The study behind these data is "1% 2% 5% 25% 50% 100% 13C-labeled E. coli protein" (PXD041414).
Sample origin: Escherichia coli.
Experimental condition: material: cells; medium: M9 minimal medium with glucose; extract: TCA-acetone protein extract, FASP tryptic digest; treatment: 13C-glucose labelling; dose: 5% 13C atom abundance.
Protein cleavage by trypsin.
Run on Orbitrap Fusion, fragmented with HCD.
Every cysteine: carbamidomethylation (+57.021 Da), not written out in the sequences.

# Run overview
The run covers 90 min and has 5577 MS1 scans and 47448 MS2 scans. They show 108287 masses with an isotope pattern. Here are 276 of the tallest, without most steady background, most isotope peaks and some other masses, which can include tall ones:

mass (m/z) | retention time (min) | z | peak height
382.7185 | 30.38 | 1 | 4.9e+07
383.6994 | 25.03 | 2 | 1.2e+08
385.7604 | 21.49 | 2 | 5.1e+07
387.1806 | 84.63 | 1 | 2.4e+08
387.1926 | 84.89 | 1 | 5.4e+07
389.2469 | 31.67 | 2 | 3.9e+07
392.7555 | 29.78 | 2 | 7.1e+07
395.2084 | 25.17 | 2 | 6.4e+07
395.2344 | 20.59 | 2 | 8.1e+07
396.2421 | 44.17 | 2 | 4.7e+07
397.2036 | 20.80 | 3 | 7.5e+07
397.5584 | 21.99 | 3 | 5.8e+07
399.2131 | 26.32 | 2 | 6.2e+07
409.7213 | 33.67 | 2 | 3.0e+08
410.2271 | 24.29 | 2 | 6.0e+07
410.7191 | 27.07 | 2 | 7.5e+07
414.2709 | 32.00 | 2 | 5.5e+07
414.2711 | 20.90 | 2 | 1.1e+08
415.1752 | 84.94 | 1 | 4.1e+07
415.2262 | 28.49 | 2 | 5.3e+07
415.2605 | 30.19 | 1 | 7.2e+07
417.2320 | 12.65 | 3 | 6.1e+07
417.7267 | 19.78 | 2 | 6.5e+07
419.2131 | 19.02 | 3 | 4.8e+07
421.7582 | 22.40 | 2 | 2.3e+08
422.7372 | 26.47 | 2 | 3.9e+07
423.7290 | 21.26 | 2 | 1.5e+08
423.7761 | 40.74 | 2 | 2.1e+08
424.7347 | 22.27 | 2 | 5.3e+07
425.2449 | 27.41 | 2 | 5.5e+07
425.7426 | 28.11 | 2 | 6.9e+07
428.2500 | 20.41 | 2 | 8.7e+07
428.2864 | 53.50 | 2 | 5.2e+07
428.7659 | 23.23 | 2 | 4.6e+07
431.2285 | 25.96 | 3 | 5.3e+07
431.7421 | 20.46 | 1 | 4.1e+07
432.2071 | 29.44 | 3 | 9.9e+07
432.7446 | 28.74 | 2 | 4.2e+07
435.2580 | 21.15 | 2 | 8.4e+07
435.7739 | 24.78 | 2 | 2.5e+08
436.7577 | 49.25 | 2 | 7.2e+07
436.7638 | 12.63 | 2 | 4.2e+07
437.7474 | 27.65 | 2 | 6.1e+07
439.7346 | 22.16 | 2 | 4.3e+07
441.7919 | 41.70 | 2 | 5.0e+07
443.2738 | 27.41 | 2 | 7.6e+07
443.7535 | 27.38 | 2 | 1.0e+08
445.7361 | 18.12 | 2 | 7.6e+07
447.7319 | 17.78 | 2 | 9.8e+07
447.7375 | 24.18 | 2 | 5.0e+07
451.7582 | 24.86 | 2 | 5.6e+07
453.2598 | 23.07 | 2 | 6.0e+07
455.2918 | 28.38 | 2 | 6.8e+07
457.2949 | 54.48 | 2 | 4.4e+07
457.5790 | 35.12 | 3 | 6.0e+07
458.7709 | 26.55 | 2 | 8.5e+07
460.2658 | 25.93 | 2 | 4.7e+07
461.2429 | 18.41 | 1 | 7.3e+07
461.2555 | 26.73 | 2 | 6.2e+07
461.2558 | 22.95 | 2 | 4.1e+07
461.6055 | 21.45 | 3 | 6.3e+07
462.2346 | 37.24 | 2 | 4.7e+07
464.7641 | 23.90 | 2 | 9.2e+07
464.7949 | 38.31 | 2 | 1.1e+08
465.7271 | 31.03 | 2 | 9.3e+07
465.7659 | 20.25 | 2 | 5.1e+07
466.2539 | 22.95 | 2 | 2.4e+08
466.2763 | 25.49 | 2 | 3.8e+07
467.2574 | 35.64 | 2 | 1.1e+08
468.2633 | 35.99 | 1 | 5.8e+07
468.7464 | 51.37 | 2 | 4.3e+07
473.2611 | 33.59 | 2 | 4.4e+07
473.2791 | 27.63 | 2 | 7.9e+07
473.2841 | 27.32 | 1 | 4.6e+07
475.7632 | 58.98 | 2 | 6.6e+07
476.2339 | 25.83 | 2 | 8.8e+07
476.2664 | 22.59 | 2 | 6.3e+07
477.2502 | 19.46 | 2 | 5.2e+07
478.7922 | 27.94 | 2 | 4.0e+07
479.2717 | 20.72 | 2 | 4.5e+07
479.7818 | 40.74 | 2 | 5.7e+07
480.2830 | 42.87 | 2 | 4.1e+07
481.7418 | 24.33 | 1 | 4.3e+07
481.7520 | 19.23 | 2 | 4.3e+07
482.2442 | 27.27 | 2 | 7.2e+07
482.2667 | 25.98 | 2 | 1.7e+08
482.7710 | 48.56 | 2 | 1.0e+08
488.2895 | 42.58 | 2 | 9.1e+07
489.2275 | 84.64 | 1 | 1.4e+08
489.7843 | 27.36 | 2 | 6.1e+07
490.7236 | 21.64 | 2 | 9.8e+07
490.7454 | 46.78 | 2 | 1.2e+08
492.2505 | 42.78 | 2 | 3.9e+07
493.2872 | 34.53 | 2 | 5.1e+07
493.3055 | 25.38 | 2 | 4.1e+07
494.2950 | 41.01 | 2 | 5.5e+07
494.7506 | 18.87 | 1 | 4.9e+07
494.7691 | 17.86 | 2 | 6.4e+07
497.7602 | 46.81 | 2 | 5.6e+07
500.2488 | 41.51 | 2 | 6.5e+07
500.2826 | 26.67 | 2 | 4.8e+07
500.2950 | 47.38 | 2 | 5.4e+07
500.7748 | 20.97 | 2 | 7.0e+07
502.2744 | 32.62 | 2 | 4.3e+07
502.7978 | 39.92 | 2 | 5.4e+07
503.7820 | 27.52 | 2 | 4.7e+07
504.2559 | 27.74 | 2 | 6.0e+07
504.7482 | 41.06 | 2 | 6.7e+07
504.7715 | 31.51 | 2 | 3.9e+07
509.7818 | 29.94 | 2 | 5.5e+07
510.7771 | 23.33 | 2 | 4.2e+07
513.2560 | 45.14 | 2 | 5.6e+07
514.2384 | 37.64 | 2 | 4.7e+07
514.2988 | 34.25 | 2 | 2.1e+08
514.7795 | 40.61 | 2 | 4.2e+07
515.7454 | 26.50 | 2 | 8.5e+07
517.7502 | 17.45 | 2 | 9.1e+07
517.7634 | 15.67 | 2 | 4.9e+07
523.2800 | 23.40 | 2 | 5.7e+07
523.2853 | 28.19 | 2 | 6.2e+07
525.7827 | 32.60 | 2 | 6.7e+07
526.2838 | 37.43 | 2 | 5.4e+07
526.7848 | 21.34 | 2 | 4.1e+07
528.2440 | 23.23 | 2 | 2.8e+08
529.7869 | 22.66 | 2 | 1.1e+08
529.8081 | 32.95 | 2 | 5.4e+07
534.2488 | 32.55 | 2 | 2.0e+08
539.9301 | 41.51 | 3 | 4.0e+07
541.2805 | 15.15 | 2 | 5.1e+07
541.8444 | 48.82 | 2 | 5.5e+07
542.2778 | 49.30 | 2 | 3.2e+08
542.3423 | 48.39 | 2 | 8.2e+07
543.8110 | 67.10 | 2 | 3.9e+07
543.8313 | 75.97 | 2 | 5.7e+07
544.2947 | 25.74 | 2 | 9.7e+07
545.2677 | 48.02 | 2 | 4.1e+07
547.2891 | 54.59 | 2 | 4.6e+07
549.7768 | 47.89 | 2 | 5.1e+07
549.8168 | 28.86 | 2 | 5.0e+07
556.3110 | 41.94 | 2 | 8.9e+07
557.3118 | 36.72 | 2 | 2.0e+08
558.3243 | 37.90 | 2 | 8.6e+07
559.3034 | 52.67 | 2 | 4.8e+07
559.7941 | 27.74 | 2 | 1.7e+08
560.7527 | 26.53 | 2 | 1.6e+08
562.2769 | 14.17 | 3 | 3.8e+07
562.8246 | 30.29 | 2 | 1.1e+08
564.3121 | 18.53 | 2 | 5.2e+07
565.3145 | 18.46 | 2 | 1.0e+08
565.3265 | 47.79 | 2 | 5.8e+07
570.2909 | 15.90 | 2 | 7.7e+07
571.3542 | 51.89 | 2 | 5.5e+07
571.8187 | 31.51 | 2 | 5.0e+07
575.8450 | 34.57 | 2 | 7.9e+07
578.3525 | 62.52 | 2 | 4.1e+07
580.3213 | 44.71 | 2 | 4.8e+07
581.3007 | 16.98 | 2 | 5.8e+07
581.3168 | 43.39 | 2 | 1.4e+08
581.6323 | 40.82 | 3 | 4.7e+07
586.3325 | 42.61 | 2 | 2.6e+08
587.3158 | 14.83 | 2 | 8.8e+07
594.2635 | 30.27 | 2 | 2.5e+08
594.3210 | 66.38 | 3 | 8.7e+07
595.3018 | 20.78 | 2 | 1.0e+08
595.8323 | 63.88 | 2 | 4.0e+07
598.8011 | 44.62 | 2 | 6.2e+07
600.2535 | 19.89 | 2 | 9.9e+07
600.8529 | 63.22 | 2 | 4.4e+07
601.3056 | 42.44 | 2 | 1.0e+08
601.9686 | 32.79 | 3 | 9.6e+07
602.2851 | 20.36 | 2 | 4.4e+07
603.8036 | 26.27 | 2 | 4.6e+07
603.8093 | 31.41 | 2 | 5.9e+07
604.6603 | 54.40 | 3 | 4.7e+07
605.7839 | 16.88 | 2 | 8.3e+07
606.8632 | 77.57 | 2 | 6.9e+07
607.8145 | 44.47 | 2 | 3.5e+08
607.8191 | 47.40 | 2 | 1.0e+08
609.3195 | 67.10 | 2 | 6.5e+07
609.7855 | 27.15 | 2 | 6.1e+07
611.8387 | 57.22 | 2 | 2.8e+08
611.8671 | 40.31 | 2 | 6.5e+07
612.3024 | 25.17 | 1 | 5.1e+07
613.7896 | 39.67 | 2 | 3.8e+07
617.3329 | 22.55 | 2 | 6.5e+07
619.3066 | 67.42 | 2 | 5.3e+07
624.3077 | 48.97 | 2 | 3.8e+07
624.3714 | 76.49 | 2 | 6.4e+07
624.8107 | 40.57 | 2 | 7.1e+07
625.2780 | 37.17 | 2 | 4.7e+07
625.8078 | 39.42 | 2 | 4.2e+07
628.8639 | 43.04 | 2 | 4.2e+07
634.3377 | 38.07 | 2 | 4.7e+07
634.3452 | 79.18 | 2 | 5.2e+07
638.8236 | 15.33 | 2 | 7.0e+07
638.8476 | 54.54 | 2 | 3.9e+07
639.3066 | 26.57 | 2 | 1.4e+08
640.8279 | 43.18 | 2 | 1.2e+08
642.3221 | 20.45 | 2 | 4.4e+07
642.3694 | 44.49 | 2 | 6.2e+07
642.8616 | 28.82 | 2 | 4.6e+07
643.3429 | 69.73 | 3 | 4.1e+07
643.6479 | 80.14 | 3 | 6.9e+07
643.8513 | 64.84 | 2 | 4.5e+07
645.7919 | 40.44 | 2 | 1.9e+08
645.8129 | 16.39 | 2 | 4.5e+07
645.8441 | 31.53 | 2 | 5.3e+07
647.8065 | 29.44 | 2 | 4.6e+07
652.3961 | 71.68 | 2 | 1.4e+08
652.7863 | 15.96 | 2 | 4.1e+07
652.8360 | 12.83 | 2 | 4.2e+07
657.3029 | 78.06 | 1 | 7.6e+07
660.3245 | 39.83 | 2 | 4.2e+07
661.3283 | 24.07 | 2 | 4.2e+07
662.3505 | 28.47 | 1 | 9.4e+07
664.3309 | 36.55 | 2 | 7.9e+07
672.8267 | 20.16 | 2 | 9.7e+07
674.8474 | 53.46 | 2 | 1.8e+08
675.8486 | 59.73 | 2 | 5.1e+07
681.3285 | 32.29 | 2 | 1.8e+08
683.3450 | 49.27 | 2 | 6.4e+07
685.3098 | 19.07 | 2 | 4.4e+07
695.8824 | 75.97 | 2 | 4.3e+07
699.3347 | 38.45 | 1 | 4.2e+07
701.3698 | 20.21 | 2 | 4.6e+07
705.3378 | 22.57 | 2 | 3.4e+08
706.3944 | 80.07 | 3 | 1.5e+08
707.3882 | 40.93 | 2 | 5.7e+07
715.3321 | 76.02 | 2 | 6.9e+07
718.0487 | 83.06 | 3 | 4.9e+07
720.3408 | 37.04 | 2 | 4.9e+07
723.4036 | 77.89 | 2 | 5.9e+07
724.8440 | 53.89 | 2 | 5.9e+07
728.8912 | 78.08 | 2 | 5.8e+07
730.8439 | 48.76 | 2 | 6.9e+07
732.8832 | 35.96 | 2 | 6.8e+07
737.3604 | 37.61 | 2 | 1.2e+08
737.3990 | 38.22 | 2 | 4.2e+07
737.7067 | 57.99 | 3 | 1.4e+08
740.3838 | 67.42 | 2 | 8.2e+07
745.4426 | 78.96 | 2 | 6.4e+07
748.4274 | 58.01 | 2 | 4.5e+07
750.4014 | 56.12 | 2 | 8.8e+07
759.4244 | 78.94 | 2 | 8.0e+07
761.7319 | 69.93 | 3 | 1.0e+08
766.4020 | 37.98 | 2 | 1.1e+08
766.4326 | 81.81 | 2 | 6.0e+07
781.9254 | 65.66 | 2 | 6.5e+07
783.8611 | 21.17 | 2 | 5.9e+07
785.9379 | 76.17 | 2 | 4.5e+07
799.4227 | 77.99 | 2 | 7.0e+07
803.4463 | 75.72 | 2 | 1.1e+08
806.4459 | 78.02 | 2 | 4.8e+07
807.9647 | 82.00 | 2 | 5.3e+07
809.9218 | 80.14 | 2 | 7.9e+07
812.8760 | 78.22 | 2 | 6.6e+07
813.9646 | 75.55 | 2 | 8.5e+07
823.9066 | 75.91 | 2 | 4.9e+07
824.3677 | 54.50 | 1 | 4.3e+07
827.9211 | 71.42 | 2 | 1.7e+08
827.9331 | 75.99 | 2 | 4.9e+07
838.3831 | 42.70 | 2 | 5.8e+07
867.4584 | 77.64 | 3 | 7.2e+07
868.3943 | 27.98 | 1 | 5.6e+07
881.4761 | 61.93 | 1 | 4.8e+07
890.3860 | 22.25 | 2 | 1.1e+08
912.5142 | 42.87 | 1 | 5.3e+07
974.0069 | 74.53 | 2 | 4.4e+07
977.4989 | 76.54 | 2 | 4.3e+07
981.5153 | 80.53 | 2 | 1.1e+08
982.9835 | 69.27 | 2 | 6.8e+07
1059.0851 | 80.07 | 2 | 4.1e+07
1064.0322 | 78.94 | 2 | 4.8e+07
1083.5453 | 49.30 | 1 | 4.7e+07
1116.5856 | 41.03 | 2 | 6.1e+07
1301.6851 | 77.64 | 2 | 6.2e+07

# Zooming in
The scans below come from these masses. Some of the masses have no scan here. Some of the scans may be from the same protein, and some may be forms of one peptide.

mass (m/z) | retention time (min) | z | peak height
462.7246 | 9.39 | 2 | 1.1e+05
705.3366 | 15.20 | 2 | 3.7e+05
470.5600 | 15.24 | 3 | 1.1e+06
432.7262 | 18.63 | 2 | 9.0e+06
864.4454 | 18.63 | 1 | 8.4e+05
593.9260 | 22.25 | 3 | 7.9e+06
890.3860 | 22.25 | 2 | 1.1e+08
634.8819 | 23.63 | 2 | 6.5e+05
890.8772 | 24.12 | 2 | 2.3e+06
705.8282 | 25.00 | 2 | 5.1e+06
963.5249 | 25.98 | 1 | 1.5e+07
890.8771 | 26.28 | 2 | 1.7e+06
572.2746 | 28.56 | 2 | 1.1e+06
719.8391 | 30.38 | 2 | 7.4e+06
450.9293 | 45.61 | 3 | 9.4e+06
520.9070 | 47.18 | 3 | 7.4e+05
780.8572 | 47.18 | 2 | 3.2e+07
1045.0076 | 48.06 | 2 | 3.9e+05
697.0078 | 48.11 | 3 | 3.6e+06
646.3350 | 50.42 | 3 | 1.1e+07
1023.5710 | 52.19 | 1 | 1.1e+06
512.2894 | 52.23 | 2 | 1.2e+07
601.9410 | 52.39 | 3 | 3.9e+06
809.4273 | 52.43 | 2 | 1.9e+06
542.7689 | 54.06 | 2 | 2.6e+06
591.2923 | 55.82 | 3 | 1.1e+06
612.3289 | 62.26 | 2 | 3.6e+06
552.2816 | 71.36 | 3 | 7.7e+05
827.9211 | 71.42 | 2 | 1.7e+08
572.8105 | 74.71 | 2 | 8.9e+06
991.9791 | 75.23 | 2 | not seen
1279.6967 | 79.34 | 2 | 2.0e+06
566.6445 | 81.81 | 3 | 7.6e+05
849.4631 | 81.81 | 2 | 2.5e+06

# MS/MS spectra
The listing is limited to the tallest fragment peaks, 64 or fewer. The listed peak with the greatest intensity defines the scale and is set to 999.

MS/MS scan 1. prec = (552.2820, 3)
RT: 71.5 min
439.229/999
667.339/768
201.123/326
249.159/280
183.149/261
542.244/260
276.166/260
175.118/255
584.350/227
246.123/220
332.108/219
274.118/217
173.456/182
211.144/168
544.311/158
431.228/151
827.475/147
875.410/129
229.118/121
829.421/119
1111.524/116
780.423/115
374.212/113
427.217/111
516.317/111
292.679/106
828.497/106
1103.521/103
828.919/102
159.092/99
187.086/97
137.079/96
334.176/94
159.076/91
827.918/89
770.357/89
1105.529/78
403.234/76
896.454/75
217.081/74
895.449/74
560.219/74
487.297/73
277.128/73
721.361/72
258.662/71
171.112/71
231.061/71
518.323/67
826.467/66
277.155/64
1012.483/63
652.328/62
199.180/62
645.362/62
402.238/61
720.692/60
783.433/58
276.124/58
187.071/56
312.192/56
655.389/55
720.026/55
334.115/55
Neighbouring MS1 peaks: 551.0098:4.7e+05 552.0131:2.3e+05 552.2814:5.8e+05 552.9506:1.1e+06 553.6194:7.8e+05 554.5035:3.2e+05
Peptide: LGYPITDDLDIYTR [99%]
Source protein: Outer membrane protein A (ompA, P0A911)
Assignments: 171.11 b2, 175.12 y1, 276.17 y2, 312.19 internal-PIT, 332.11 internal-TDD, 334.18 b3, 403.23 a4, 427.22 internal-PITD, 431.23 b4, 439.23 y3, 516.32 a5, 542.24 internal-PITDD, 544.31 b5, 645.36 b6, 652.33 y11-H2O++, 667.34 y5, 780.42 y6, 827.92 p++, 875.41 b8, 895.45 y7, 896.45 y7 13C, 1103.52 b10, 1111.52 y9

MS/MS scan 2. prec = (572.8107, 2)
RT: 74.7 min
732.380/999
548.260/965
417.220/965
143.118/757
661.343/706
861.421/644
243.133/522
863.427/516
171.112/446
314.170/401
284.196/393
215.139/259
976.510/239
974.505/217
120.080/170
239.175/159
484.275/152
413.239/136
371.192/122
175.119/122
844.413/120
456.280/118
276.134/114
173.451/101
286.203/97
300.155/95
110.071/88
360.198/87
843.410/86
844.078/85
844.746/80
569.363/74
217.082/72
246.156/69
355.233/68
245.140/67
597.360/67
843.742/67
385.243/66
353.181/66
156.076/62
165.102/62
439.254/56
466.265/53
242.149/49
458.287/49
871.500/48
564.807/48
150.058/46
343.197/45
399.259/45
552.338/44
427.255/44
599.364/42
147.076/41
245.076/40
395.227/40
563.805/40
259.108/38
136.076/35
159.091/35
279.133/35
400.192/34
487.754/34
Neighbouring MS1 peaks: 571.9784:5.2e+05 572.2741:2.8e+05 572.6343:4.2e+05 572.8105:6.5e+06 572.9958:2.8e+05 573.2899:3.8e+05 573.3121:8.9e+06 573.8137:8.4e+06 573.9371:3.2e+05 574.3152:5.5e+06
Peptide: GILEALMGNAR [99%]
Source protein: Regulatory protein AsnC (asnC, P0ACI8)
Assignments: 143.12 a2, 171.11 b2, 175.12 y1, 215.14 internal-LE-CO, 243.13 internal-LE, 246.16 y2, 284.20 b3, 314.17 internal-LEA, 360.20 y3, 385.24 a4, 395.23 b4-H2O, 400.19 y4-NH3, 413.24 b4, 417.22 y4, 427.26 internal-ILEA, 456.28 a5, 466.27 b5-H2O, 484.28 b5, 487.75 y9++, 548.26 y5, 563.81 p-H2O++, 569.36 a6, 597.36 b6, 661.34 y6, 732.38 y7, 843.41 y8-H2O, 861.42 y8, 974.51 y9

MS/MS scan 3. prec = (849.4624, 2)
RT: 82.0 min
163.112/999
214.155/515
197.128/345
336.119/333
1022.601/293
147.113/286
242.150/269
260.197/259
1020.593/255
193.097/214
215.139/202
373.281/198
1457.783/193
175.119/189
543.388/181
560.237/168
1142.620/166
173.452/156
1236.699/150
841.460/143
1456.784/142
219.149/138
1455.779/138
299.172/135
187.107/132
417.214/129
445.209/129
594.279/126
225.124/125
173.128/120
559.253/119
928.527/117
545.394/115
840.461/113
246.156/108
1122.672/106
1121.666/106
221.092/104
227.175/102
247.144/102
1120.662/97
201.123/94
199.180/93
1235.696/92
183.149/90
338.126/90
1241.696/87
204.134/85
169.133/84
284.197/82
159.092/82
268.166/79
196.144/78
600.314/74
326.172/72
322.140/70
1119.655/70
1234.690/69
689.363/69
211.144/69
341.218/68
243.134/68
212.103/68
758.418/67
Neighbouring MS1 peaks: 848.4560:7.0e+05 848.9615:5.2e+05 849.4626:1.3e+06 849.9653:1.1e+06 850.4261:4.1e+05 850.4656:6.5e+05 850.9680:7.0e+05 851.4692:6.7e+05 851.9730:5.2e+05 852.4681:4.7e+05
Peptide: QLGYDVGCFIGIILK selected as M+2 [99%]
Source protein: Regulatory protein AsnC (asnC, P0ACI8)
Assignments: 147.11 y1, 214.16 a2, 225.12 b2-NH3, 242.15 b2, 260.20 y2, 284.20 internal-IGI, 299.17 b3, 336.12 internal-GYD, 373.28 y3, 445.21 b4-NH3, 543.39 y5, 559.25 b5-H2O, 560.24 b5-NH3, 1020.59 y9, 1119.66 y10, 1120.66 y10 13C, 1121.67 y10 13C2, 1122.67 y10 13C3, 1234.69 y11, 1235.70 y11 13C, 1236.70 y11 13C2

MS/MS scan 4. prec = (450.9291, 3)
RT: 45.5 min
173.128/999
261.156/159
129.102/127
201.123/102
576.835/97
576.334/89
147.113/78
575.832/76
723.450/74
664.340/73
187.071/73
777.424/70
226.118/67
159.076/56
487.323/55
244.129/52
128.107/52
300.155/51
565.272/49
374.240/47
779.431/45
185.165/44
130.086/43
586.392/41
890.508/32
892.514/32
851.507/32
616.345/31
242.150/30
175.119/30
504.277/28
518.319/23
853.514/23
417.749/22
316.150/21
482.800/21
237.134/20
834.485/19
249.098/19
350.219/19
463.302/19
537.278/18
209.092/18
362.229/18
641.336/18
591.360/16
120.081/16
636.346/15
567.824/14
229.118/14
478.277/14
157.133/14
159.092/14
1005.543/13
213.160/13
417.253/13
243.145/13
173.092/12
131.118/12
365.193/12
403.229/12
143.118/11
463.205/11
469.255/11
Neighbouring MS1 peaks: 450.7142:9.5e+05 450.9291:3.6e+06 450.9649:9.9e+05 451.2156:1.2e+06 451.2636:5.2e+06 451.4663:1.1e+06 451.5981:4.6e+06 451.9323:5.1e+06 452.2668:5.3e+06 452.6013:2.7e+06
Peptide: SIDALQHVLINK [99%]
Source protein: Regulatory protein AsnC (asnC, P0ACI8)
Assignments: 129.10 y1-H2O, 130.09 y1-NH3, 147.11 y1, 159.08 internal-DA-CO, 173.13 a2, 185.17 internal-VL-CO, 187.07 internal-DA, 201.12 b2, 213.16 internal-VL, 229.12 internal-ID, 237.13 internal-HV, 242.15 internal-LQ, 243.15 y2-H2O, 244.13 y2-NH3, 261.16 y2, 300.16 internal-IDA, 316.15 b3, 350.22 internal-HVL, 362.23 y6++, 365.19 internal-QHV, 374.24 y3, 417.75 y7-NH3++, 463.30 internal-HVLI, 478.28 internal-LQHV, 482.80 y8++, 487.32 y4, 518.32 y9++, 575.83 y10++, 576.33 y10++ 13C, 576.84 y10++ 13C2, 586.39 y5, 723.45 y6, 834.49 y7-NH3, 851.51 y7

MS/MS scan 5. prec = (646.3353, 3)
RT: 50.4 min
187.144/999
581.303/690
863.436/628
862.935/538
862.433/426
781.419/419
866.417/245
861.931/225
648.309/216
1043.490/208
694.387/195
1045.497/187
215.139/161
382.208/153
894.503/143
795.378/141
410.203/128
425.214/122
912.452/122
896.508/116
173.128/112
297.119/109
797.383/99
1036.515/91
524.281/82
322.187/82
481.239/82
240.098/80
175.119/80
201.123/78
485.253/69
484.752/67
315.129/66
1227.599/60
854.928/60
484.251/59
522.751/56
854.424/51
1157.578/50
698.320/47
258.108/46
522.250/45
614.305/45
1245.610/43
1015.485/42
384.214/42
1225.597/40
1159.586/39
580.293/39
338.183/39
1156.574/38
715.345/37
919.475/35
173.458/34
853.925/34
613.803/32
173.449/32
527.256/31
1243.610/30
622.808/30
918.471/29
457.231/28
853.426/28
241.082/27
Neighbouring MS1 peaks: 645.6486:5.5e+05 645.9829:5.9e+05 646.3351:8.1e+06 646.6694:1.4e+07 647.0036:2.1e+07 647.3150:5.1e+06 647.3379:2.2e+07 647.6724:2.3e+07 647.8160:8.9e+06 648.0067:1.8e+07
Peptide: TIGTRPDNGMLSLGVSYR [99%]
Source protein: Outer membrane protein A (ompA, P0A911)
Assignments: 173.13 internal-LS-CO, 175.12 y1, 187.14 a2, 201.12 internal-LS, 215.14 b2, 338.18 y2, 382.21 y7-H2O++, 425.21 y3, 522.25 b10++, 522.75 b10++ 13C, 524.28 y4, 581.30 y5, 694.39 y6, 781.42 y7, 853.43 y16-NH3++, 853.93 y16-NH3++ 13C, 854.42 y16-NH3++ 13C2, 854.93 y16-NH3++ 13C3, 861.93 y16++, 862.43 y16++ 13C, 862.94 y16++ 13C2, 863.44 y16++ 13C3, 894.50 y8, 912.45 b9, 918.47 y17++, 1043.49 b10, 1156.57 b11, 1157.58 b11 13C, 1225.60 b12-H2O, 1243.61 b12

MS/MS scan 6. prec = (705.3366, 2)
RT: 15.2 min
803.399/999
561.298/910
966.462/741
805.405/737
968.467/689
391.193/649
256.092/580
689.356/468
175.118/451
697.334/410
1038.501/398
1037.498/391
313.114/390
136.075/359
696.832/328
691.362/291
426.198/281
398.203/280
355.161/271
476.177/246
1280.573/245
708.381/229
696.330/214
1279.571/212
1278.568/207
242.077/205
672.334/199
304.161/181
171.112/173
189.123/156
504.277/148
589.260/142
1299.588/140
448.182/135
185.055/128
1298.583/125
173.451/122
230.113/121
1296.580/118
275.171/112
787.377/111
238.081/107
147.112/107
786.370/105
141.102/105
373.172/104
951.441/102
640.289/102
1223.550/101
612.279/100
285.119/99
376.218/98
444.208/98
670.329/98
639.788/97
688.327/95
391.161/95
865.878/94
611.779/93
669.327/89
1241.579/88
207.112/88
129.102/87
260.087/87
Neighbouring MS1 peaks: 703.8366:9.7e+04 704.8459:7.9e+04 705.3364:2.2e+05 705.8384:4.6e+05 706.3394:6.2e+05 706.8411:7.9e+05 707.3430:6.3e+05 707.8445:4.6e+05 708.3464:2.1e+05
Peptide: IGSDAYNQGLSER [99%]
Source protein: Outer membrane protein A (ompA, P0A911)
Assignments: 136.08 Y immonium, 171.11 b2, 175.12 y1, 242.08 internal-GSD-H2O, 260.09 internal-GSD, 304.16 y2, 355.16 b4-H2O, 373.17 b4, 391.19 y3, 426.20 b5-H2O, 444.21 b5, 504.28 y4, 561.30 y5, 589.26 b6-H2O, 639.79 y12-H2O++, 640.29 y12-H2O++ 13C, 672.33 y6-NH3, 689.36 y6, 696.33 p-H2O++, 696.83 p-H2O++ 13C, 697.33 p-H2O++ 13C2, 786.37 y7-NH3, 803.40 y7, 966.46 y8, 1037.50 y9, 1038.50 y9 13C, 1278.57 y12-H2O, 1279.57 y12-H2O 13C, 1280.57 y12-H2O 13C2, 1296.58 y12

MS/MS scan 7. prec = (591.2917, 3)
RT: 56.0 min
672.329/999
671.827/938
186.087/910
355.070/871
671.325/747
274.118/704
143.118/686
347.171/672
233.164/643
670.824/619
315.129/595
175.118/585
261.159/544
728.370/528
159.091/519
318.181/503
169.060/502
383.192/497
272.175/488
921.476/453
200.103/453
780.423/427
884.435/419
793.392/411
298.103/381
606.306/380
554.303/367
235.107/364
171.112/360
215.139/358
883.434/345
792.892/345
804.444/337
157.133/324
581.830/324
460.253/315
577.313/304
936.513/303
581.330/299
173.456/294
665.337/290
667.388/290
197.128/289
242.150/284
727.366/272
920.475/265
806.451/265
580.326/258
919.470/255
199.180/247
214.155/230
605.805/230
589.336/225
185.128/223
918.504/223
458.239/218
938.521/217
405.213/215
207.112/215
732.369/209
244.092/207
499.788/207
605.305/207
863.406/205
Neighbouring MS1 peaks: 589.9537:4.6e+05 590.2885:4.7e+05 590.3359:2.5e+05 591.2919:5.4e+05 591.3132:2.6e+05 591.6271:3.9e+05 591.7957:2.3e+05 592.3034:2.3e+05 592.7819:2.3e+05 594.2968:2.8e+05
Peptide: unassigned

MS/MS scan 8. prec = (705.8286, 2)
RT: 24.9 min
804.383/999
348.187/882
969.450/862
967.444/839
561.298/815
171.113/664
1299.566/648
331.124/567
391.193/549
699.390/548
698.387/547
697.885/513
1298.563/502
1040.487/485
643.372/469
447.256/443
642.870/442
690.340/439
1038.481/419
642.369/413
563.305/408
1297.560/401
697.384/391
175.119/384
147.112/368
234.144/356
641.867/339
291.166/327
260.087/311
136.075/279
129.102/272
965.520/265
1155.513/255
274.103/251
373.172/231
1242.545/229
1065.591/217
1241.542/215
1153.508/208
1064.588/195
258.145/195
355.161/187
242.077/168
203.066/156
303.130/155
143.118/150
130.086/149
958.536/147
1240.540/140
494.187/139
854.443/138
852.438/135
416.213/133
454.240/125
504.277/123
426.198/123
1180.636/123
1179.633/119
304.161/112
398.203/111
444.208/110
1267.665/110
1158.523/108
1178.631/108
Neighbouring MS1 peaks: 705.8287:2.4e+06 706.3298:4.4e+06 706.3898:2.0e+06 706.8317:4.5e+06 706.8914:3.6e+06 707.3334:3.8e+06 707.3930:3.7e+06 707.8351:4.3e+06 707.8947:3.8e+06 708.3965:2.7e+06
Relative to scan 6, the neutral mass is about 0.98 Da heavier. Shared peaks include scan 6's b2, b4, b5, y1, y2, y3, y4 and y5. Shifted by that mass: that scan's y6 to 690.34, y7 to 804.38, y8 to 967.44, y9 to 1038.48, y12 to 1297.56.
Peptide: IGSDAYNQ[Deamidated]GLSER [95%]
Source protein: Outer membrane protein A (ompA, P0A911)
Assignments: 136.08 Y immonium, 143.12 a2, 171.11 b2, 175.12 y1, 242.08 internal-GSD-H2O, 258.15 b3, 260.09 internal-GSD, 274.10 internal-SDA, 304.16 y2, 331.12 internal-GSDA, 355.16 b4-H2O, 373.17 b4, 391.19 y3, 416.21 a5, 426.20 b5-H2O, 444.21 b5, 504.28 y4, 561.30 y5, 690.34 y6, 804.38 y7, 967.44 y8, 1038.48 y9, 1153.51 y10, 1240.54 y11, 1297.56 y12, 1298.56 y12 13C, 1299.57 y12 13C2

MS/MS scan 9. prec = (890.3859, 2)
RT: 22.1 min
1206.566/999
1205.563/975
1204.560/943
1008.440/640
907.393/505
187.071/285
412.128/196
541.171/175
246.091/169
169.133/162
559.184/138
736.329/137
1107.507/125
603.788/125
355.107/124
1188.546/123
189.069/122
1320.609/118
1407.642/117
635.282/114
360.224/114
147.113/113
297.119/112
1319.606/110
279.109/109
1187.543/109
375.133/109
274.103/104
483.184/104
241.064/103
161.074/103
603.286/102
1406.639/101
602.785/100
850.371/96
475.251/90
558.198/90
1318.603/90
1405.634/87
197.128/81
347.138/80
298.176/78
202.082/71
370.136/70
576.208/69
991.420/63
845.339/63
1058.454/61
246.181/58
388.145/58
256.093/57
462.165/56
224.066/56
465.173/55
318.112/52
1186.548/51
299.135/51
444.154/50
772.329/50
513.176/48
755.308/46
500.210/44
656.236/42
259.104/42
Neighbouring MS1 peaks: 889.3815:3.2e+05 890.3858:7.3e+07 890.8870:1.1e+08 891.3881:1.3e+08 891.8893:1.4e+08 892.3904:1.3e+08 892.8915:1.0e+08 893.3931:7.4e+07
Peptide: GMGESNPVTGNTCDNVK [99%]
Source protein: Outer membrane protein A (ompA, P0A911)
Assignments: 147.11 y1, 161.07 a2, 169.13 internal-PV-CO, 187.07 internal-GE, 189.07 b2, 197.13 internal-PV, 202.08 internal-SN, 246.09 b3, 246.18 y2, 256.09 internal-GES-H2O, 274.10 internal-GES, 298.18 internal-PVT, 299.14 internal-SNP, 318.11 internal-MGE, 347.14 a4, 360.22 y3, 375.13 b4, 388.15 internal-GESN, 444.15 b5-H2O, 462.17 b5, 475.25 y4, 558.20 b6-H2O, 559.18 b6-NH3, 576.21 b6, 602.79 y11++, 603.29 y11++ 13C, 603.79 y11++ 13C2, 635.28 y5, 656.24 b7-NH3, 736.33 y6, 755.31 b8-NH3, 772.33 b8, 850.37 y7, 907.39 y8, 991.42 y9-NH3, 1008.44 y9, 1107.51 y10, 1186.55 y11-H2O, 1187.54 y11-NH3, 1188.55 y11-NH3 13C, 1204.56 y11, 1205.56 y11 13C, 1206.57 y11 13C2, 1318.60 y12, 1319.61 y12 13C, 1320.61 y12 13C2, 1405.63 y13, 1406.64 y13 13C, 1407.64 y13 13C2

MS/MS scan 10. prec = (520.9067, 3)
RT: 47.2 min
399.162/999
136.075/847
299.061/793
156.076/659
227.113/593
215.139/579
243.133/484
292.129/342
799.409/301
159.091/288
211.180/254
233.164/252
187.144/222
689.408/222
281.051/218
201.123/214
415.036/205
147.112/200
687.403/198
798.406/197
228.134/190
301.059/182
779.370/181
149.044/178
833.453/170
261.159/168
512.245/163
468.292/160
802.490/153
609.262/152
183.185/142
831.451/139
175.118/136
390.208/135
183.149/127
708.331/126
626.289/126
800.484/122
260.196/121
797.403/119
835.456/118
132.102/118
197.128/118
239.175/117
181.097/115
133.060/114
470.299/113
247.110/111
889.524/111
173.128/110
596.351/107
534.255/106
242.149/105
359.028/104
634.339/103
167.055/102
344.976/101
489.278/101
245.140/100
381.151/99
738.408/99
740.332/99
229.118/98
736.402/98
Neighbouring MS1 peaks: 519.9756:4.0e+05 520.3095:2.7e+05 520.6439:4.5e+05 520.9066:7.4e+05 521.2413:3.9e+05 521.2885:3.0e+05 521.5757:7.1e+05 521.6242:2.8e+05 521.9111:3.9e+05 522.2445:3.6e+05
Peptide: LEYQWTNNIGDAH [99%]
Source protein: Outer membrane protein A (ompA, P0A911)
Assignments: 136.08 Y immonium, 156.08 y1, 159.09 W immonium, 215.14 a2, 227.11 y2, 243.13 b2, 381.15 y4-H2O, 399.16 y4, 512.25 y5, 534.26 b4, 609.26 y6-NH3, 626.29 y6, 740.33 y7

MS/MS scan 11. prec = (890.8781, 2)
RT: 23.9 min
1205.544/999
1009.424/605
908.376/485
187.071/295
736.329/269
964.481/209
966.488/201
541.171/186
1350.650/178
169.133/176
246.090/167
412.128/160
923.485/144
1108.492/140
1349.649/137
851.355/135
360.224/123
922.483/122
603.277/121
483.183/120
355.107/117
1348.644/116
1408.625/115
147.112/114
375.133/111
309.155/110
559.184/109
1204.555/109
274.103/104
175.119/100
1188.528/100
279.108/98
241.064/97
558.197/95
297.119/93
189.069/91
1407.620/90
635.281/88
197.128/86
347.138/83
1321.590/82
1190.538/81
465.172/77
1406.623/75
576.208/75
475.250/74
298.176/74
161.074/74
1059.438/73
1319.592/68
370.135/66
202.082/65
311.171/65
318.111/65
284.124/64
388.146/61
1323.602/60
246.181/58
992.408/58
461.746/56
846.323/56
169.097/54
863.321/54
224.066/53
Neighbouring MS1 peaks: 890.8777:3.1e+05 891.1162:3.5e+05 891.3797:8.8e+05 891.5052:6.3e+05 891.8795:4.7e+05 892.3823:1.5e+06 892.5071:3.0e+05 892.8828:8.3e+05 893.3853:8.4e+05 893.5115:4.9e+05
Against scan 9, the neutral mass is about 0.98 Da heavier. Shared peaks include scan 9's b4, b6, y1, y2, y3, y4, y5 and y6. Shifted by that mass: scan 9's y7 to 851.36, y8 to 908.38, y9 to 1009.42, y10 to 1108.49, y11 to 1205.54.
Peptide: GMGESNPVTGN[Deamidated]TCDNVK [99%]
Source protein: Outer membrane protein A (ompA, P0A911)
Assignments: 147.11 y1, 161.07 a2, 169.13 internal-PV-CO, 187.07 internal-GE, 189.07 b2, 197.13 internal-PV, 202.08 internal-SN, 246.09 b3, 246.18 y2, 274.10 internal-GES, 298.18 internal-PVT, 311.17 internal-NPV, 318.11 internal-MGE, 347.14 a4, 360.22 y3, 375.13 b4, 388.15 internal-GESN, 475.25 y4, 558.20 b6-H2O, 559.18 b6-NH3, 576.21 b6, 603.28 y11++, 635.28 y5, 736.33 y6, 851.36 y7, 908.38 y8, 1009.42 y9, 1108.49 y10, 1188.53 y11-NH3, 1205.54 y11, 1319.59 y12, 1406.62 y13, 1407.62 y13 13C, 1408.63 y13 13C2

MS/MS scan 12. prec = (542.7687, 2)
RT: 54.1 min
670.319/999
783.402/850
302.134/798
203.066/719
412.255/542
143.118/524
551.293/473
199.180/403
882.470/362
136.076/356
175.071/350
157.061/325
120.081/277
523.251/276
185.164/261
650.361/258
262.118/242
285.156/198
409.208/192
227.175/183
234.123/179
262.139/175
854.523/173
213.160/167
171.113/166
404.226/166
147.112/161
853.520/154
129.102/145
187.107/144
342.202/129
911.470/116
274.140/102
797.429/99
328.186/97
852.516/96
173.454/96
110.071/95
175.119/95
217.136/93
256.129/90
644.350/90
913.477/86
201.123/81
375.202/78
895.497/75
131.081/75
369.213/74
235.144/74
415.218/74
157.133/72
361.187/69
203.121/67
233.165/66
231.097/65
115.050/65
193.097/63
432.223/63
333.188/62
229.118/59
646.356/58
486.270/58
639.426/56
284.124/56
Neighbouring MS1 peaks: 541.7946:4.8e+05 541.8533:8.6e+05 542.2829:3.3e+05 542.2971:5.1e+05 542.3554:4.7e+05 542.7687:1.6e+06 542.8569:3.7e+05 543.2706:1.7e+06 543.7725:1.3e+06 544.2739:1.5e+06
Peptide: SDVLFNFN[Deamidated]K [99%]
Source protein: Outer membrane protein A (ompA, P0A911)
Assignments: 120.08 F immonium, 129.10 y1-H2O, 147.11 y1, 175.07 a2, 185.16 internal-VL-CO, 203.07 b2, 213.16 internal-VL, 234.12 internal-FN-CO, 262.12 internal-FN, 262.14 y2, 274.14 a3, 284.12 b3-H2O, 302.13 b3, 328.19 internal-DVL, 375.20 internal-LFN, 409.21 y3, 415.22 b4, 523.25 y4, 670.32 y5, 783.40 y6, 882.47 y7

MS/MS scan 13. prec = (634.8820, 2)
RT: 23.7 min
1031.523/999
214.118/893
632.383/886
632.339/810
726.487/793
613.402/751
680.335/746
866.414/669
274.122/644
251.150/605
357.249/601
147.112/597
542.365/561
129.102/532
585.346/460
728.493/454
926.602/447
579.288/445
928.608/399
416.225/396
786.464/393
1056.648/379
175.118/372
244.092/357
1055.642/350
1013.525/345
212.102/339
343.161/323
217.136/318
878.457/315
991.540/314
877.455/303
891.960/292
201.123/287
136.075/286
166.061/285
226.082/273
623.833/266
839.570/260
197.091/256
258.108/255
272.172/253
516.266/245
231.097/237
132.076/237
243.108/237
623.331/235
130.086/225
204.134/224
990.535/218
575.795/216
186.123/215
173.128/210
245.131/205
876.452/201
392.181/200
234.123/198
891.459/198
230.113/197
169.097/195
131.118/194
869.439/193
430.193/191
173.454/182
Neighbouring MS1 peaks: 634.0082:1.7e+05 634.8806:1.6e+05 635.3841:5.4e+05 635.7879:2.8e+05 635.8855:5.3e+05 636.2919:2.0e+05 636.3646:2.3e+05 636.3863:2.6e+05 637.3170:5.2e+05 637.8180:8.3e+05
Peptide: VNESLLAGKPIK [99%]
Source protein: Erythronate-4-phosphate dehydrogenase (pdxB, P05459)
Assignments: 129.10 y1-H2O, 130.09 y1-NH3, 147.11 y1, 186.12 a2, 197.09 b2-NH3, 214.12 b2, 343.16 b3, 357.25 y3, 430.19 b4, 542.37 y5, 585.35 y11++, 613.40 y6, 726.49 y7, 839.57 y8, 926.60 y9, 1055.64 y10, 1056.65 y10 13C

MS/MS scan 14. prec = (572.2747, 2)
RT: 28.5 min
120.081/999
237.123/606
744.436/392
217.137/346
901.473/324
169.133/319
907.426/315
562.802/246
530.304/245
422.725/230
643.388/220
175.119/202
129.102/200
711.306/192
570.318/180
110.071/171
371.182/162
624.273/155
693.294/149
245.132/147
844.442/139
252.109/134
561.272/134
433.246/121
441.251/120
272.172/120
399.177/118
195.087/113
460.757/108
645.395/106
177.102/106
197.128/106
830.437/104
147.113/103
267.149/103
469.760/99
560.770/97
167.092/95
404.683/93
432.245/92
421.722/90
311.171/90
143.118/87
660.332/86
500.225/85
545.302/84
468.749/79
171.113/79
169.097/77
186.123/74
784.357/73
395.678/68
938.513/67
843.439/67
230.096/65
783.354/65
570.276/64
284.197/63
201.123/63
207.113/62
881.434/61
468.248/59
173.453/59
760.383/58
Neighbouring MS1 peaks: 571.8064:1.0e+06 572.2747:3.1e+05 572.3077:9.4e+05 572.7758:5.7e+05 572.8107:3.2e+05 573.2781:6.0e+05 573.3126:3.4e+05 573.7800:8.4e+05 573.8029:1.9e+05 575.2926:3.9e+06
Peptide: NHDTGVSPVFA [99%]
Source protein: Outer membrane protein A (ompA, P0A911)
Assignments: 110.07 H immonium, 120.08 F immonium, 237.12 y2, 252.11 b2, 395.68 b8-H2O++, 404.68 b8++, 433.25 y4, 624.27 b6, 693.29 b7-H2O, 711.31 b7, 907.43 b9

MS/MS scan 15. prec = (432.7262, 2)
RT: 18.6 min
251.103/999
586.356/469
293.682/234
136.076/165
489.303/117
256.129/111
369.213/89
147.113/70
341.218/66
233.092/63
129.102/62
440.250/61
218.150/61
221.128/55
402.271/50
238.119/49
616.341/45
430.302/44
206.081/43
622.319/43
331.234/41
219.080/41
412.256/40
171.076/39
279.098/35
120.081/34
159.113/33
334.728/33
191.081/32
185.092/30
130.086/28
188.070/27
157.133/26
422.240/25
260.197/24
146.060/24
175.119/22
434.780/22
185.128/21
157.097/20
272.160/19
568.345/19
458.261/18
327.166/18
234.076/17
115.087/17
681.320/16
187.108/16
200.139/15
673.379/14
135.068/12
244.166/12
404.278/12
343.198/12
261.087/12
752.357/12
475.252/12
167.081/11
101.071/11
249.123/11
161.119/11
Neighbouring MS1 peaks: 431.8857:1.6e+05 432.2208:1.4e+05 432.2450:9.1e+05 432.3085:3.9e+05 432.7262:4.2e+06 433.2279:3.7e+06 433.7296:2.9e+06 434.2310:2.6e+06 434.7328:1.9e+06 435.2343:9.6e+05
Peptide: DYPSALAK [99%]
Source protein: Regulatory protein AsnC (asnC, P0ACI8)
Assignments: 129.10 y1-H2O, 130.09 y1-NH3, 136.08 Y immonium, 147.11 y1, 157.10 internal-PS-CO, 157.13 internal-AL-CO, 167.08 internal-PS-H2O, 185.09 internal-PS, 185.13 internal-AL, 200.14 y2-H2O, 218.15 y2, 238.12 internal-PSA-H2O, 251.10 a2, 256.13 internal-PSA, 261.09 b2-H2O, 272.16 internal-SAL, 279.10 b2, 293.68 y6++, 331.23 y3, 343.20 internal-SALA, 369.21 internal-PSAL, 402.27 y4, 440.25 internal-PSALA, 489.30 y5, 568.35 y6-H2O, 586.36 y6

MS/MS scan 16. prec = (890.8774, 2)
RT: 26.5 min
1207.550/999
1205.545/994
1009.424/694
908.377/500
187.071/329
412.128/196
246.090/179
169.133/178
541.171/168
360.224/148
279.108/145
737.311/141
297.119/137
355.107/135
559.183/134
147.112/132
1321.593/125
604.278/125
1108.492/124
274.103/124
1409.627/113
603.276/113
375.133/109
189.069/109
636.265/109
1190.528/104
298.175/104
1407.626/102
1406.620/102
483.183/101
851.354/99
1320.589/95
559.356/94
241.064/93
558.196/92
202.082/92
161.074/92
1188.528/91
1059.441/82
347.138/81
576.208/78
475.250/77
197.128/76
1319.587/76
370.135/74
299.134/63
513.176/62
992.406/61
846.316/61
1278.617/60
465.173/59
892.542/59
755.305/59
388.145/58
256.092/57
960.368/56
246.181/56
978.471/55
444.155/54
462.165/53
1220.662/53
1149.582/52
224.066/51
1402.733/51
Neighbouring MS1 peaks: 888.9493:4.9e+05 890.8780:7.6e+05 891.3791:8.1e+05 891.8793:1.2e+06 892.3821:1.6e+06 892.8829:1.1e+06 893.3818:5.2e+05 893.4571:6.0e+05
Peptide: GMGESNPVTGN[Deamidated]TCDNVK [25%]; GMGESNPVTGNTCDN[Deamidated]VK [25%]
Source protein: Outer membrane protein A (ompA, P0A911), if the peptide is right
Assignments (top candidate): 147.11 y1, 161.07 a2, 169.13 internal-PV-CO, 187.07 internal-GE, 189.07 b2, 197.13 internal-PV, 202.08 internal-SN, 246.09 b3, 246.18 y2, 256.09 internal-GES-H2O, 274.10 internal-GES, 298.18 internal-PVT, 299.13 internal-SNP, 347.14 a4, 360.22 y3, 375.13 b4, 388.15 internal-GESN, 444.16 b5-H2O, 462.17 b5, 475.25 y4, 558.20 b6-H2O, 559.18 b6-NH3, 576.21 b6, 603.28 y11++, 755.31 b8-NH3, 851.35 y7, 908.38 y8, 992.41 y9-NH3, 1009.42 y9, 1108.49 y10, 1188.53 y11-NH3, 1205.55 y11, 1319.59 y12, 1320.59 y12 13C, 1321.59 y12 13C2, 1406.62 y13, 1407.63 y13 13C

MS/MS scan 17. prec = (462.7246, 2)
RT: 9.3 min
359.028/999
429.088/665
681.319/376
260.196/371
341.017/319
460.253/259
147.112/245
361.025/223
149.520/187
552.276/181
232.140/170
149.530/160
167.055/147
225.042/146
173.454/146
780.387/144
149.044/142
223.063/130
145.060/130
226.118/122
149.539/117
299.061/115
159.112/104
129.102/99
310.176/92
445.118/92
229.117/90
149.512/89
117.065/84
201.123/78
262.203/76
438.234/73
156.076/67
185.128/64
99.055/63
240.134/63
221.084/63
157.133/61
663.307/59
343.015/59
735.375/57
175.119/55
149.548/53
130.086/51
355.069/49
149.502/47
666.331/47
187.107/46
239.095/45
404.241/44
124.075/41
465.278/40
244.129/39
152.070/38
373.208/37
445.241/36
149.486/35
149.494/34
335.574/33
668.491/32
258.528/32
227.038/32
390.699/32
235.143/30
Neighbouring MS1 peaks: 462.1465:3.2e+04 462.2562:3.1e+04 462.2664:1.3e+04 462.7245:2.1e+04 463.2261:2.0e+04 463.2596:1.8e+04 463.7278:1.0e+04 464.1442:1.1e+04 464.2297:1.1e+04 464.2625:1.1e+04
Peptide: GSVENGAYK [99%]
Source protein: Outer membrane protein A (ompA, P0A911)
Assignments: 117.07 a2, 129.10 y1-H2O, 130.09 y1-NH3, 145.06 b2, 147.11 y1, 226.12 b3-H2O, 244.13 b3, 310.18 y2, 390.70 y7++, 438.23 y4, 552.28 y5, 663.31 y6-H2O, 681.32 y6, 780.39 y7

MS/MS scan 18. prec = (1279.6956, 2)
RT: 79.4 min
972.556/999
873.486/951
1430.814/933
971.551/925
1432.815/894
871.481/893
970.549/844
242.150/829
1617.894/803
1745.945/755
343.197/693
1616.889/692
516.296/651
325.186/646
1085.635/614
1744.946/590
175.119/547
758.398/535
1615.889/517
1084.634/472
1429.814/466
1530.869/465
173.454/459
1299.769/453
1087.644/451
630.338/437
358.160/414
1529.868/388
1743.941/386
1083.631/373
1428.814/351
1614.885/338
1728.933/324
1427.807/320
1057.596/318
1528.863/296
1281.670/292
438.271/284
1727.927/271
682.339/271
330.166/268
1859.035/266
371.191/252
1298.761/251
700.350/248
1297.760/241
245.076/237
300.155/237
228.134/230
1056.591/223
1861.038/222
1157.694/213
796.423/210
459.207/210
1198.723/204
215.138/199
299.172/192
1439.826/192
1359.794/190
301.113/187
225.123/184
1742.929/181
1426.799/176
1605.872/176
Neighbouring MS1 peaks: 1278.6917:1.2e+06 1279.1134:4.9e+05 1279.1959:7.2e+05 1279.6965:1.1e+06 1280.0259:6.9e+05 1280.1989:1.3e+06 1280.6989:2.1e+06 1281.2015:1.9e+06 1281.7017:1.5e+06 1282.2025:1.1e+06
Peptide: IQTIDEIQSTETLIVLQNPIMR selected as M+3 [99%]
Source protein: Regulatory protein AsnC (asnC, P0ACI8)
Assignments: 175.12 y1, 225.12 b2-NH3, 242.15 b2, 325.19 b3-H2O, 330.17 internal-TID, 343.20 b3, 358.16 internal-IDE, 371.19 internal-EIQ, 438.27 b4-H2O, 459.21 internal-TIDE, 516.30 y4, 630.34 y5, 682.34 b6-H2O, 700.35 b6, 758.40 y6, 871.48 y7, 970.55 y8, 971.55 y8 13C, 972.56 y8 13C2, 1083.63 y9, 1084.63 y9 13C, 1085.64 y9 13C2, 1297.76 y11, 1298.76 y11 13C, 1299.77 y11 13C2, 1426.80 y12, 1427.81 y12 13C, 1428.81 y12 13C2, 1429.81 y12 13C3, 1614.89 y14, 1615.89 y14 13C, 1616.89 y14 13C2, 1617.89 y14 13C3, 1742.93 y15, 1743.94 y15 13C, 1744.95 y15 13C2, 1745.95 y15 13C3

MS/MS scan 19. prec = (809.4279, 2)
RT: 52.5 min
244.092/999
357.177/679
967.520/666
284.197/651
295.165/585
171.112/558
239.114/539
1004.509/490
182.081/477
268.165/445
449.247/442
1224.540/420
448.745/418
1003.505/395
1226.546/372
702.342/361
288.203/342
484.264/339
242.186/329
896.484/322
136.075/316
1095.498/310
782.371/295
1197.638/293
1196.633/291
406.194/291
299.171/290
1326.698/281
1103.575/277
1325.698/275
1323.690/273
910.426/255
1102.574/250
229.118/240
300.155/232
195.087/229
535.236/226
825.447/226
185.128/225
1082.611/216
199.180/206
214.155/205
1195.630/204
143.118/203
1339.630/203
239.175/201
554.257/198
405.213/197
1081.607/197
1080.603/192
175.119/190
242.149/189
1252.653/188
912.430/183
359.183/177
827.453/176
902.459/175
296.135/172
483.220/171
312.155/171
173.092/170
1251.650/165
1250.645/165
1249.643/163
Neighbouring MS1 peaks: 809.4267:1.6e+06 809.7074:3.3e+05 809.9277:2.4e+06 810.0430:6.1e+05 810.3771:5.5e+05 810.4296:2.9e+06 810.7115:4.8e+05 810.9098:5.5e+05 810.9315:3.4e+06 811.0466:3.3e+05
Peptide: ATLKPEGQAALDQLY [99%]
Source protein: Outer membrane protein A (ompA, P0A911)
Assignments: 136.08 Y immonium, 173.09 b2, 182.08 y1, 268.17 b3-H2O, 295.17 y2, 300.16 internal-ALD, 357.18 internal-LDQ, 405.21 y3-H2O, 406.19 y3-NH3, 448.75 b9++, 449.25 b9++ 13C, 483.22 internal-PEGQA, 484.26 b10++, 554.26 internal-PEGQAA, 825.45 b8, 896.48 b9, 967.52 b10, 1080.60 b11, 1081.61 b11 13C, 1082.61 b11 13C2, 1195.63 b12, 1196.63 b12 13C, 1197.64 b12 13C2, 1323.69 b13

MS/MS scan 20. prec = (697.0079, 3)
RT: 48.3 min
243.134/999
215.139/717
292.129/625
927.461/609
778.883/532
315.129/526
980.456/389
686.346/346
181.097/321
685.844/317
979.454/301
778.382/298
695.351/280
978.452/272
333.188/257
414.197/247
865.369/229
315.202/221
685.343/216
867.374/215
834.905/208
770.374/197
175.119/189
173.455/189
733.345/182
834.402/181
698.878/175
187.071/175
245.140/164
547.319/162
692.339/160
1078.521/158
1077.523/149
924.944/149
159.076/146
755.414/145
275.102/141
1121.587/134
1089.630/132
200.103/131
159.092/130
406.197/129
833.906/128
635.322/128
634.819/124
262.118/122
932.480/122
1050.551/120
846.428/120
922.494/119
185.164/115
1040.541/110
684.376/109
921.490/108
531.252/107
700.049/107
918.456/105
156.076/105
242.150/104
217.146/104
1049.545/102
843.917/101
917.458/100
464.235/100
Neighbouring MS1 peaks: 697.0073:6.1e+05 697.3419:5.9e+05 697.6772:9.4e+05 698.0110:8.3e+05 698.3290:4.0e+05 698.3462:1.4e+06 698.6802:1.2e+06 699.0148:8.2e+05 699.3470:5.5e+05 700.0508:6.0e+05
Compared with scan 10, this peptide measures about 528.30 Da heavier. Recurring here: that scan's b2. Shifted by that mass: scan 10's y1 to 684.38 (y6 here), y2 to 755.41 (y7 here), y4 to 927.46 (y9 here), y5 to 1040.54 (y10 here).
Peptide: LEYQWTNNIGDAHTIGTR [99%]
Source protein: Outer membrane protein A (ompA, P0A911)
Assignments: 159.09 W immonium, 175.12 y1, 215.14 a2, 243.13 b2, 333.19 y3, 406.20 b3, 464.24 y9++, 547.32 y5, 634.82 y12++, 635.32 y12++ 13C, 684.38 y6, 685.34 y13++, 685.84 y13++ 13C, 686.35 y13++ 13C2, 755.41 y7, 778.38 y14++, 778.88 y14++ 13C, 833.91 y15-NH3++, 834.40 y15-NH3++ 13C, 834.91 y15-NH3++ 13C2, 927.46 y9, 979.45 y17-H2O++, 1040.54 y10

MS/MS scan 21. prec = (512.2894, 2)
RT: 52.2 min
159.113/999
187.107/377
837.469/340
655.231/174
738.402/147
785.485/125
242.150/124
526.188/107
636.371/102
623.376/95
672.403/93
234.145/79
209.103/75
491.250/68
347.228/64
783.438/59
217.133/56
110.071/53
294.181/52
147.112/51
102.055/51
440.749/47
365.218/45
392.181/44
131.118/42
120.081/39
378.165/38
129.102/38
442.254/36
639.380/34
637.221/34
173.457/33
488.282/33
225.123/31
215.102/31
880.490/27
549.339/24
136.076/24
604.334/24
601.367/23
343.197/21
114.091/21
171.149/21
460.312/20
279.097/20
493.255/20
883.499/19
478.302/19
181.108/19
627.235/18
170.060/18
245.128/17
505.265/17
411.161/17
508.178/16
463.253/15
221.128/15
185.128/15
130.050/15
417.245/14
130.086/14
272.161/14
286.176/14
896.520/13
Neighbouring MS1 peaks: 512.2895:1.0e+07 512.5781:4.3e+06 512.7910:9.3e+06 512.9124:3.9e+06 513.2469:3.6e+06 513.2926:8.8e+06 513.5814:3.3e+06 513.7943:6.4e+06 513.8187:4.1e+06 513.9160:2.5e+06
Peptide: SVVDYLISK [99%]
Source protein: Outer membrane protein A (ompA, P0A911)
Assignments: 129.10 y1-H2O, 130.09 y1-NH3, 136.08 Y immonium, 147.11 y1, 159.11 a2, 187.11 b2, 215.10 internal-VD, 234.15 y2, 279.10 internal-DY, 286.18 b3, 347.23 y3, 378.17 internal-VDY, 392.18 internal-DYL, 460.31 y4, 491.25 internal-VDYL, 505.27 internal-DYLI, 623.38 y5, 738.40 y6, 837.47 y7

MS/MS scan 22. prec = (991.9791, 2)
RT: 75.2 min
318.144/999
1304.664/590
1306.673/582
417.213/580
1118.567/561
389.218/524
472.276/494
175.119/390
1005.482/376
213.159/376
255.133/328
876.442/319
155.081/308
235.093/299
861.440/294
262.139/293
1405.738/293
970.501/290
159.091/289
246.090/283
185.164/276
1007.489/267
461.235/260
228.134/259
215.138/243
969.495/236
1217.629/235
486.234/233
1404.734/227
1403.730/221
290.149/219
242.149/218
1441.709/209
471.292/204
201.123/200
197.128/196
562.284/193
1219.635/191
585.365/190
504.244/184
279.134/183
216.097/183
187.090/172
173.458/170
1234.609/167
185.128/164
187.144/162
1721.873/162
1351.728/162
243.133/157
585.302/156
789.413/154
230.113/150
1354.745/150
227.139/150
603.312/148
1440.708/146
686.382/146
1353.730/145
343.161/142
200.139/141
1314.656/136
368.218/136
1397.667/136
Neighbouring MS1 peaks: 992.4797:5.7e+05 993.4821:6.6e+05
Peptide: MMPGYVSVLESNLTAQDK [99%]
Source protein: Aerobic respiration control sensor protein ArcB (arcB, P0AEC3)
Assignments: 235.09 a2, 262.14 y2, 318.14 internal-PGY, 417.21 internal-PGYV, 461.24 y4, 504.24 internal-PGYVS, 562.28 y5, 603.31 internal-PGYVSV, 789.41 y7, 876.44 y8, 1005.48 y9, 1118.57 y10, 1217.63 y11, 1304.66 y12, 1403.73 y13, 1404.73 y13 13C, 1405.74 y13 13C2

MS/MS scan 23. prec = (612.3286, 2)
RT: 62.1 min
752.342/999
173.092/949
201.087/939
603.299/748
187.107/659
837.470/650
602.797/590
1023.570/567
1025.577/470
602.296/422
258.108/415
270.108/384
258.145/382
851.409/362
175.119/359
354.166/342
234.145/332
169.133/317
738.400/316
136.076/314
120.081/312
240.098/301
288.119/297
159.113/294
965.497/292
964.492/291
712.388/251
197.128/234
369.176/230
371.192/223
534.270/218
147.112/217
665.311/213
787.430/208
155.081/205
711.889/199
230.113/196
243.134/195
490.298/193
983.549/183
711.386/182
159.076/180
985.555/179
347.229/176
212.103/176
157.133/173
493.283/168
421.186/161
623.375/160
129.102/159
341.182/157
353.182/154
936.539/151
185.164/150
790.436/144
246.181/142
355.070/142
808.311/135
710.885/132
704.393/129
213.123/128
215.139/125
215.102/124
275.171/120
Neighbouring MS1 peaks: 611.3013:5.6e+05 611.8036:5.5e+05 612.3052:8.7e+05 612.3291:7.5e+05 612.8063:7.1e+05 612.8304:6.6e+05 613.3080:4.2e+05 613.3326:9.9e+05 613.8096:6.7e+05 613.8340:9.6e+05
Compared with scan 21, the neutral mass is about 200.08 Da heavier. The peaks in common include that scan's y1, y2, y3, y5, y6 and y7.
Peptide: AQ[Deamidated]SVVDYLISK [98%]
Source protein: Outer membrane protein A (ompA, P0A911)
Assignments: 129.10 y1-H2O, 136.08 Y immonium, 147.11 y1, 173.09 a2, 201.09 b2, 234.15 y2, 270.11 b3-H2O, 288.12 b3, 347.23 y3, 369.18 b4-H2O, 623.38 y5, 738.40 y6, 837.47 y7, 936.54 y8, 1023.57 y9

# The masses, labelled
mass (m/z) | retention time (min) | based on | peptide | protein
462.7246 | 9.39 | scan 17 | GSVENGAYK | ompA
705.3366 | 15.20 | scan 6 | IGSDAYNQGLSER | ompA
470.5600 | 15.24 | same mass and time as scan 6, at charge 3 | IGSDAYNQGLSER | ompA
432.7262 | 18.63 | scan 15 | DYPSALAK | asnC
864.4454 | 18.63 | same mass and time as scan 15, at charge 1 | DYPSALAK | asnC
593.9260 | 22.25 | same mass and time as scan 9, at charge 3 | GMGESNPVTGNTCDNVK | ompA
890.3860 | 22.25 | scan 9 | GMGESNPVTGNTCDNVK | ompA
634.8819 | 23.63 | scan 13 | VNESLLAGKPIK | pdxB
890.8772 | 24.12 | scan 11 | GMGESNPVTGN[Deamidated]TCDNVK | ompA
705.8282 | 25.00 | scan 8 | IGSDAYNQ[Deamidated]GLSER | ompA
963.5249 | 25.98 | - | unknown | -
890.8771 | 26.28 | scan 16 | GMGESNPVTGN[Deamidated]TCDNVK (only a guess) | ompA, if the peptide is right
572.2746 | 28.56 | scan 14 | NHDTGVSPVFA | ompA
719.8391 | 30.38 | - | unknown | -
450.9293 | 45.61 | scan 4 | SIDALQHVLINK | asnC
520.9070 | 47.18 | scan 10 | LEYQWTNNIGDAH | ompA
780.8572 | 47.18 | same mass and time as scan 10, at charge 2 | LEYQWTNNIGDAH | ompA
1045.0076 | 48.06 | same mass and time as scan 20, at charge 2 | LEYQWTNNIGDAHTIGTR | ompA
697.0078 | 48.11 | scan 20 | LEYQWTNNIGDAHTIGTR | ompA
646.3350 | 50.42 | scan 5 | TIGTRPDNGMLSLGVSYR | ompA
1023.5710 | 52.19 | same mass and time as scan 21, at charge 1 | SVVDYLISK | ompA
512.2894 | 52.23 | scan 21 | SVVDYLISK | ompA
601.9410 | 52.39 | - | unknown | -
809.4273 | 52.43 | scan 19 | ATLKPEGQAALDQLY | ompA
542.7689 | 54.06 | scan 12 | SDVLFNFN[Deamidated]K | ompA
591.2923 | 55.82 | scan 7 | unknown | -
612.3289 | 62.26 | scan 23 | AQ[Deamidated]SVVDYLISK | ompA
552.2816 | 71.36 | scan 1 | LGYPITDDLDIYTR | ompA
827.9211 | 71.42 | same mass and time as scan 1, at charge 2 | LGYPITDDLDIYTR | ompA
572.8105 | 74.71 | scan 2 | GILEALMGNAR | asnC
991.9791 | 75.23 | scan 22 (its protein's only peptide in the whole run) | MMPGYVSVLESNLTAQDK | arcB (rests on one peptide)
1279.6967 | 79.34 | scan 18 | IQTIDEIQSTETLIVLQNPIMR selected as M+3 | asnC
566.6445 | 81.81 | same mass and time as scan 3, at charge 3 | QLGYDVGCFIGIILK selected as M+2 | asnC
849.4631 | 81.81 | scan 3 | QLGYDVGCFIGIILK selected as M+2 | asnC

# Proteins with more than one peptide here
- Scans 1, 5, 6, 8, 9, 10, 11, 12, 14, 17, 19, 20, 21 and 23: 12 peptides of Outer membrane protein A (ompA, P0A911). These scans cover residues 86-94, 104-117, 135-145, 160-190, 219-242, 264-276, 278-288 and 299-315 of its 346 residues. Scan 16 may belong here too.
- Scans 2, 3, 4, 15 and 18: 5 peptides of Regulatory protein AsnC (asnC, P0ACI8). These scans cover residues 12-22, 63-77, 81-88 and 115-148 of its 152 residues.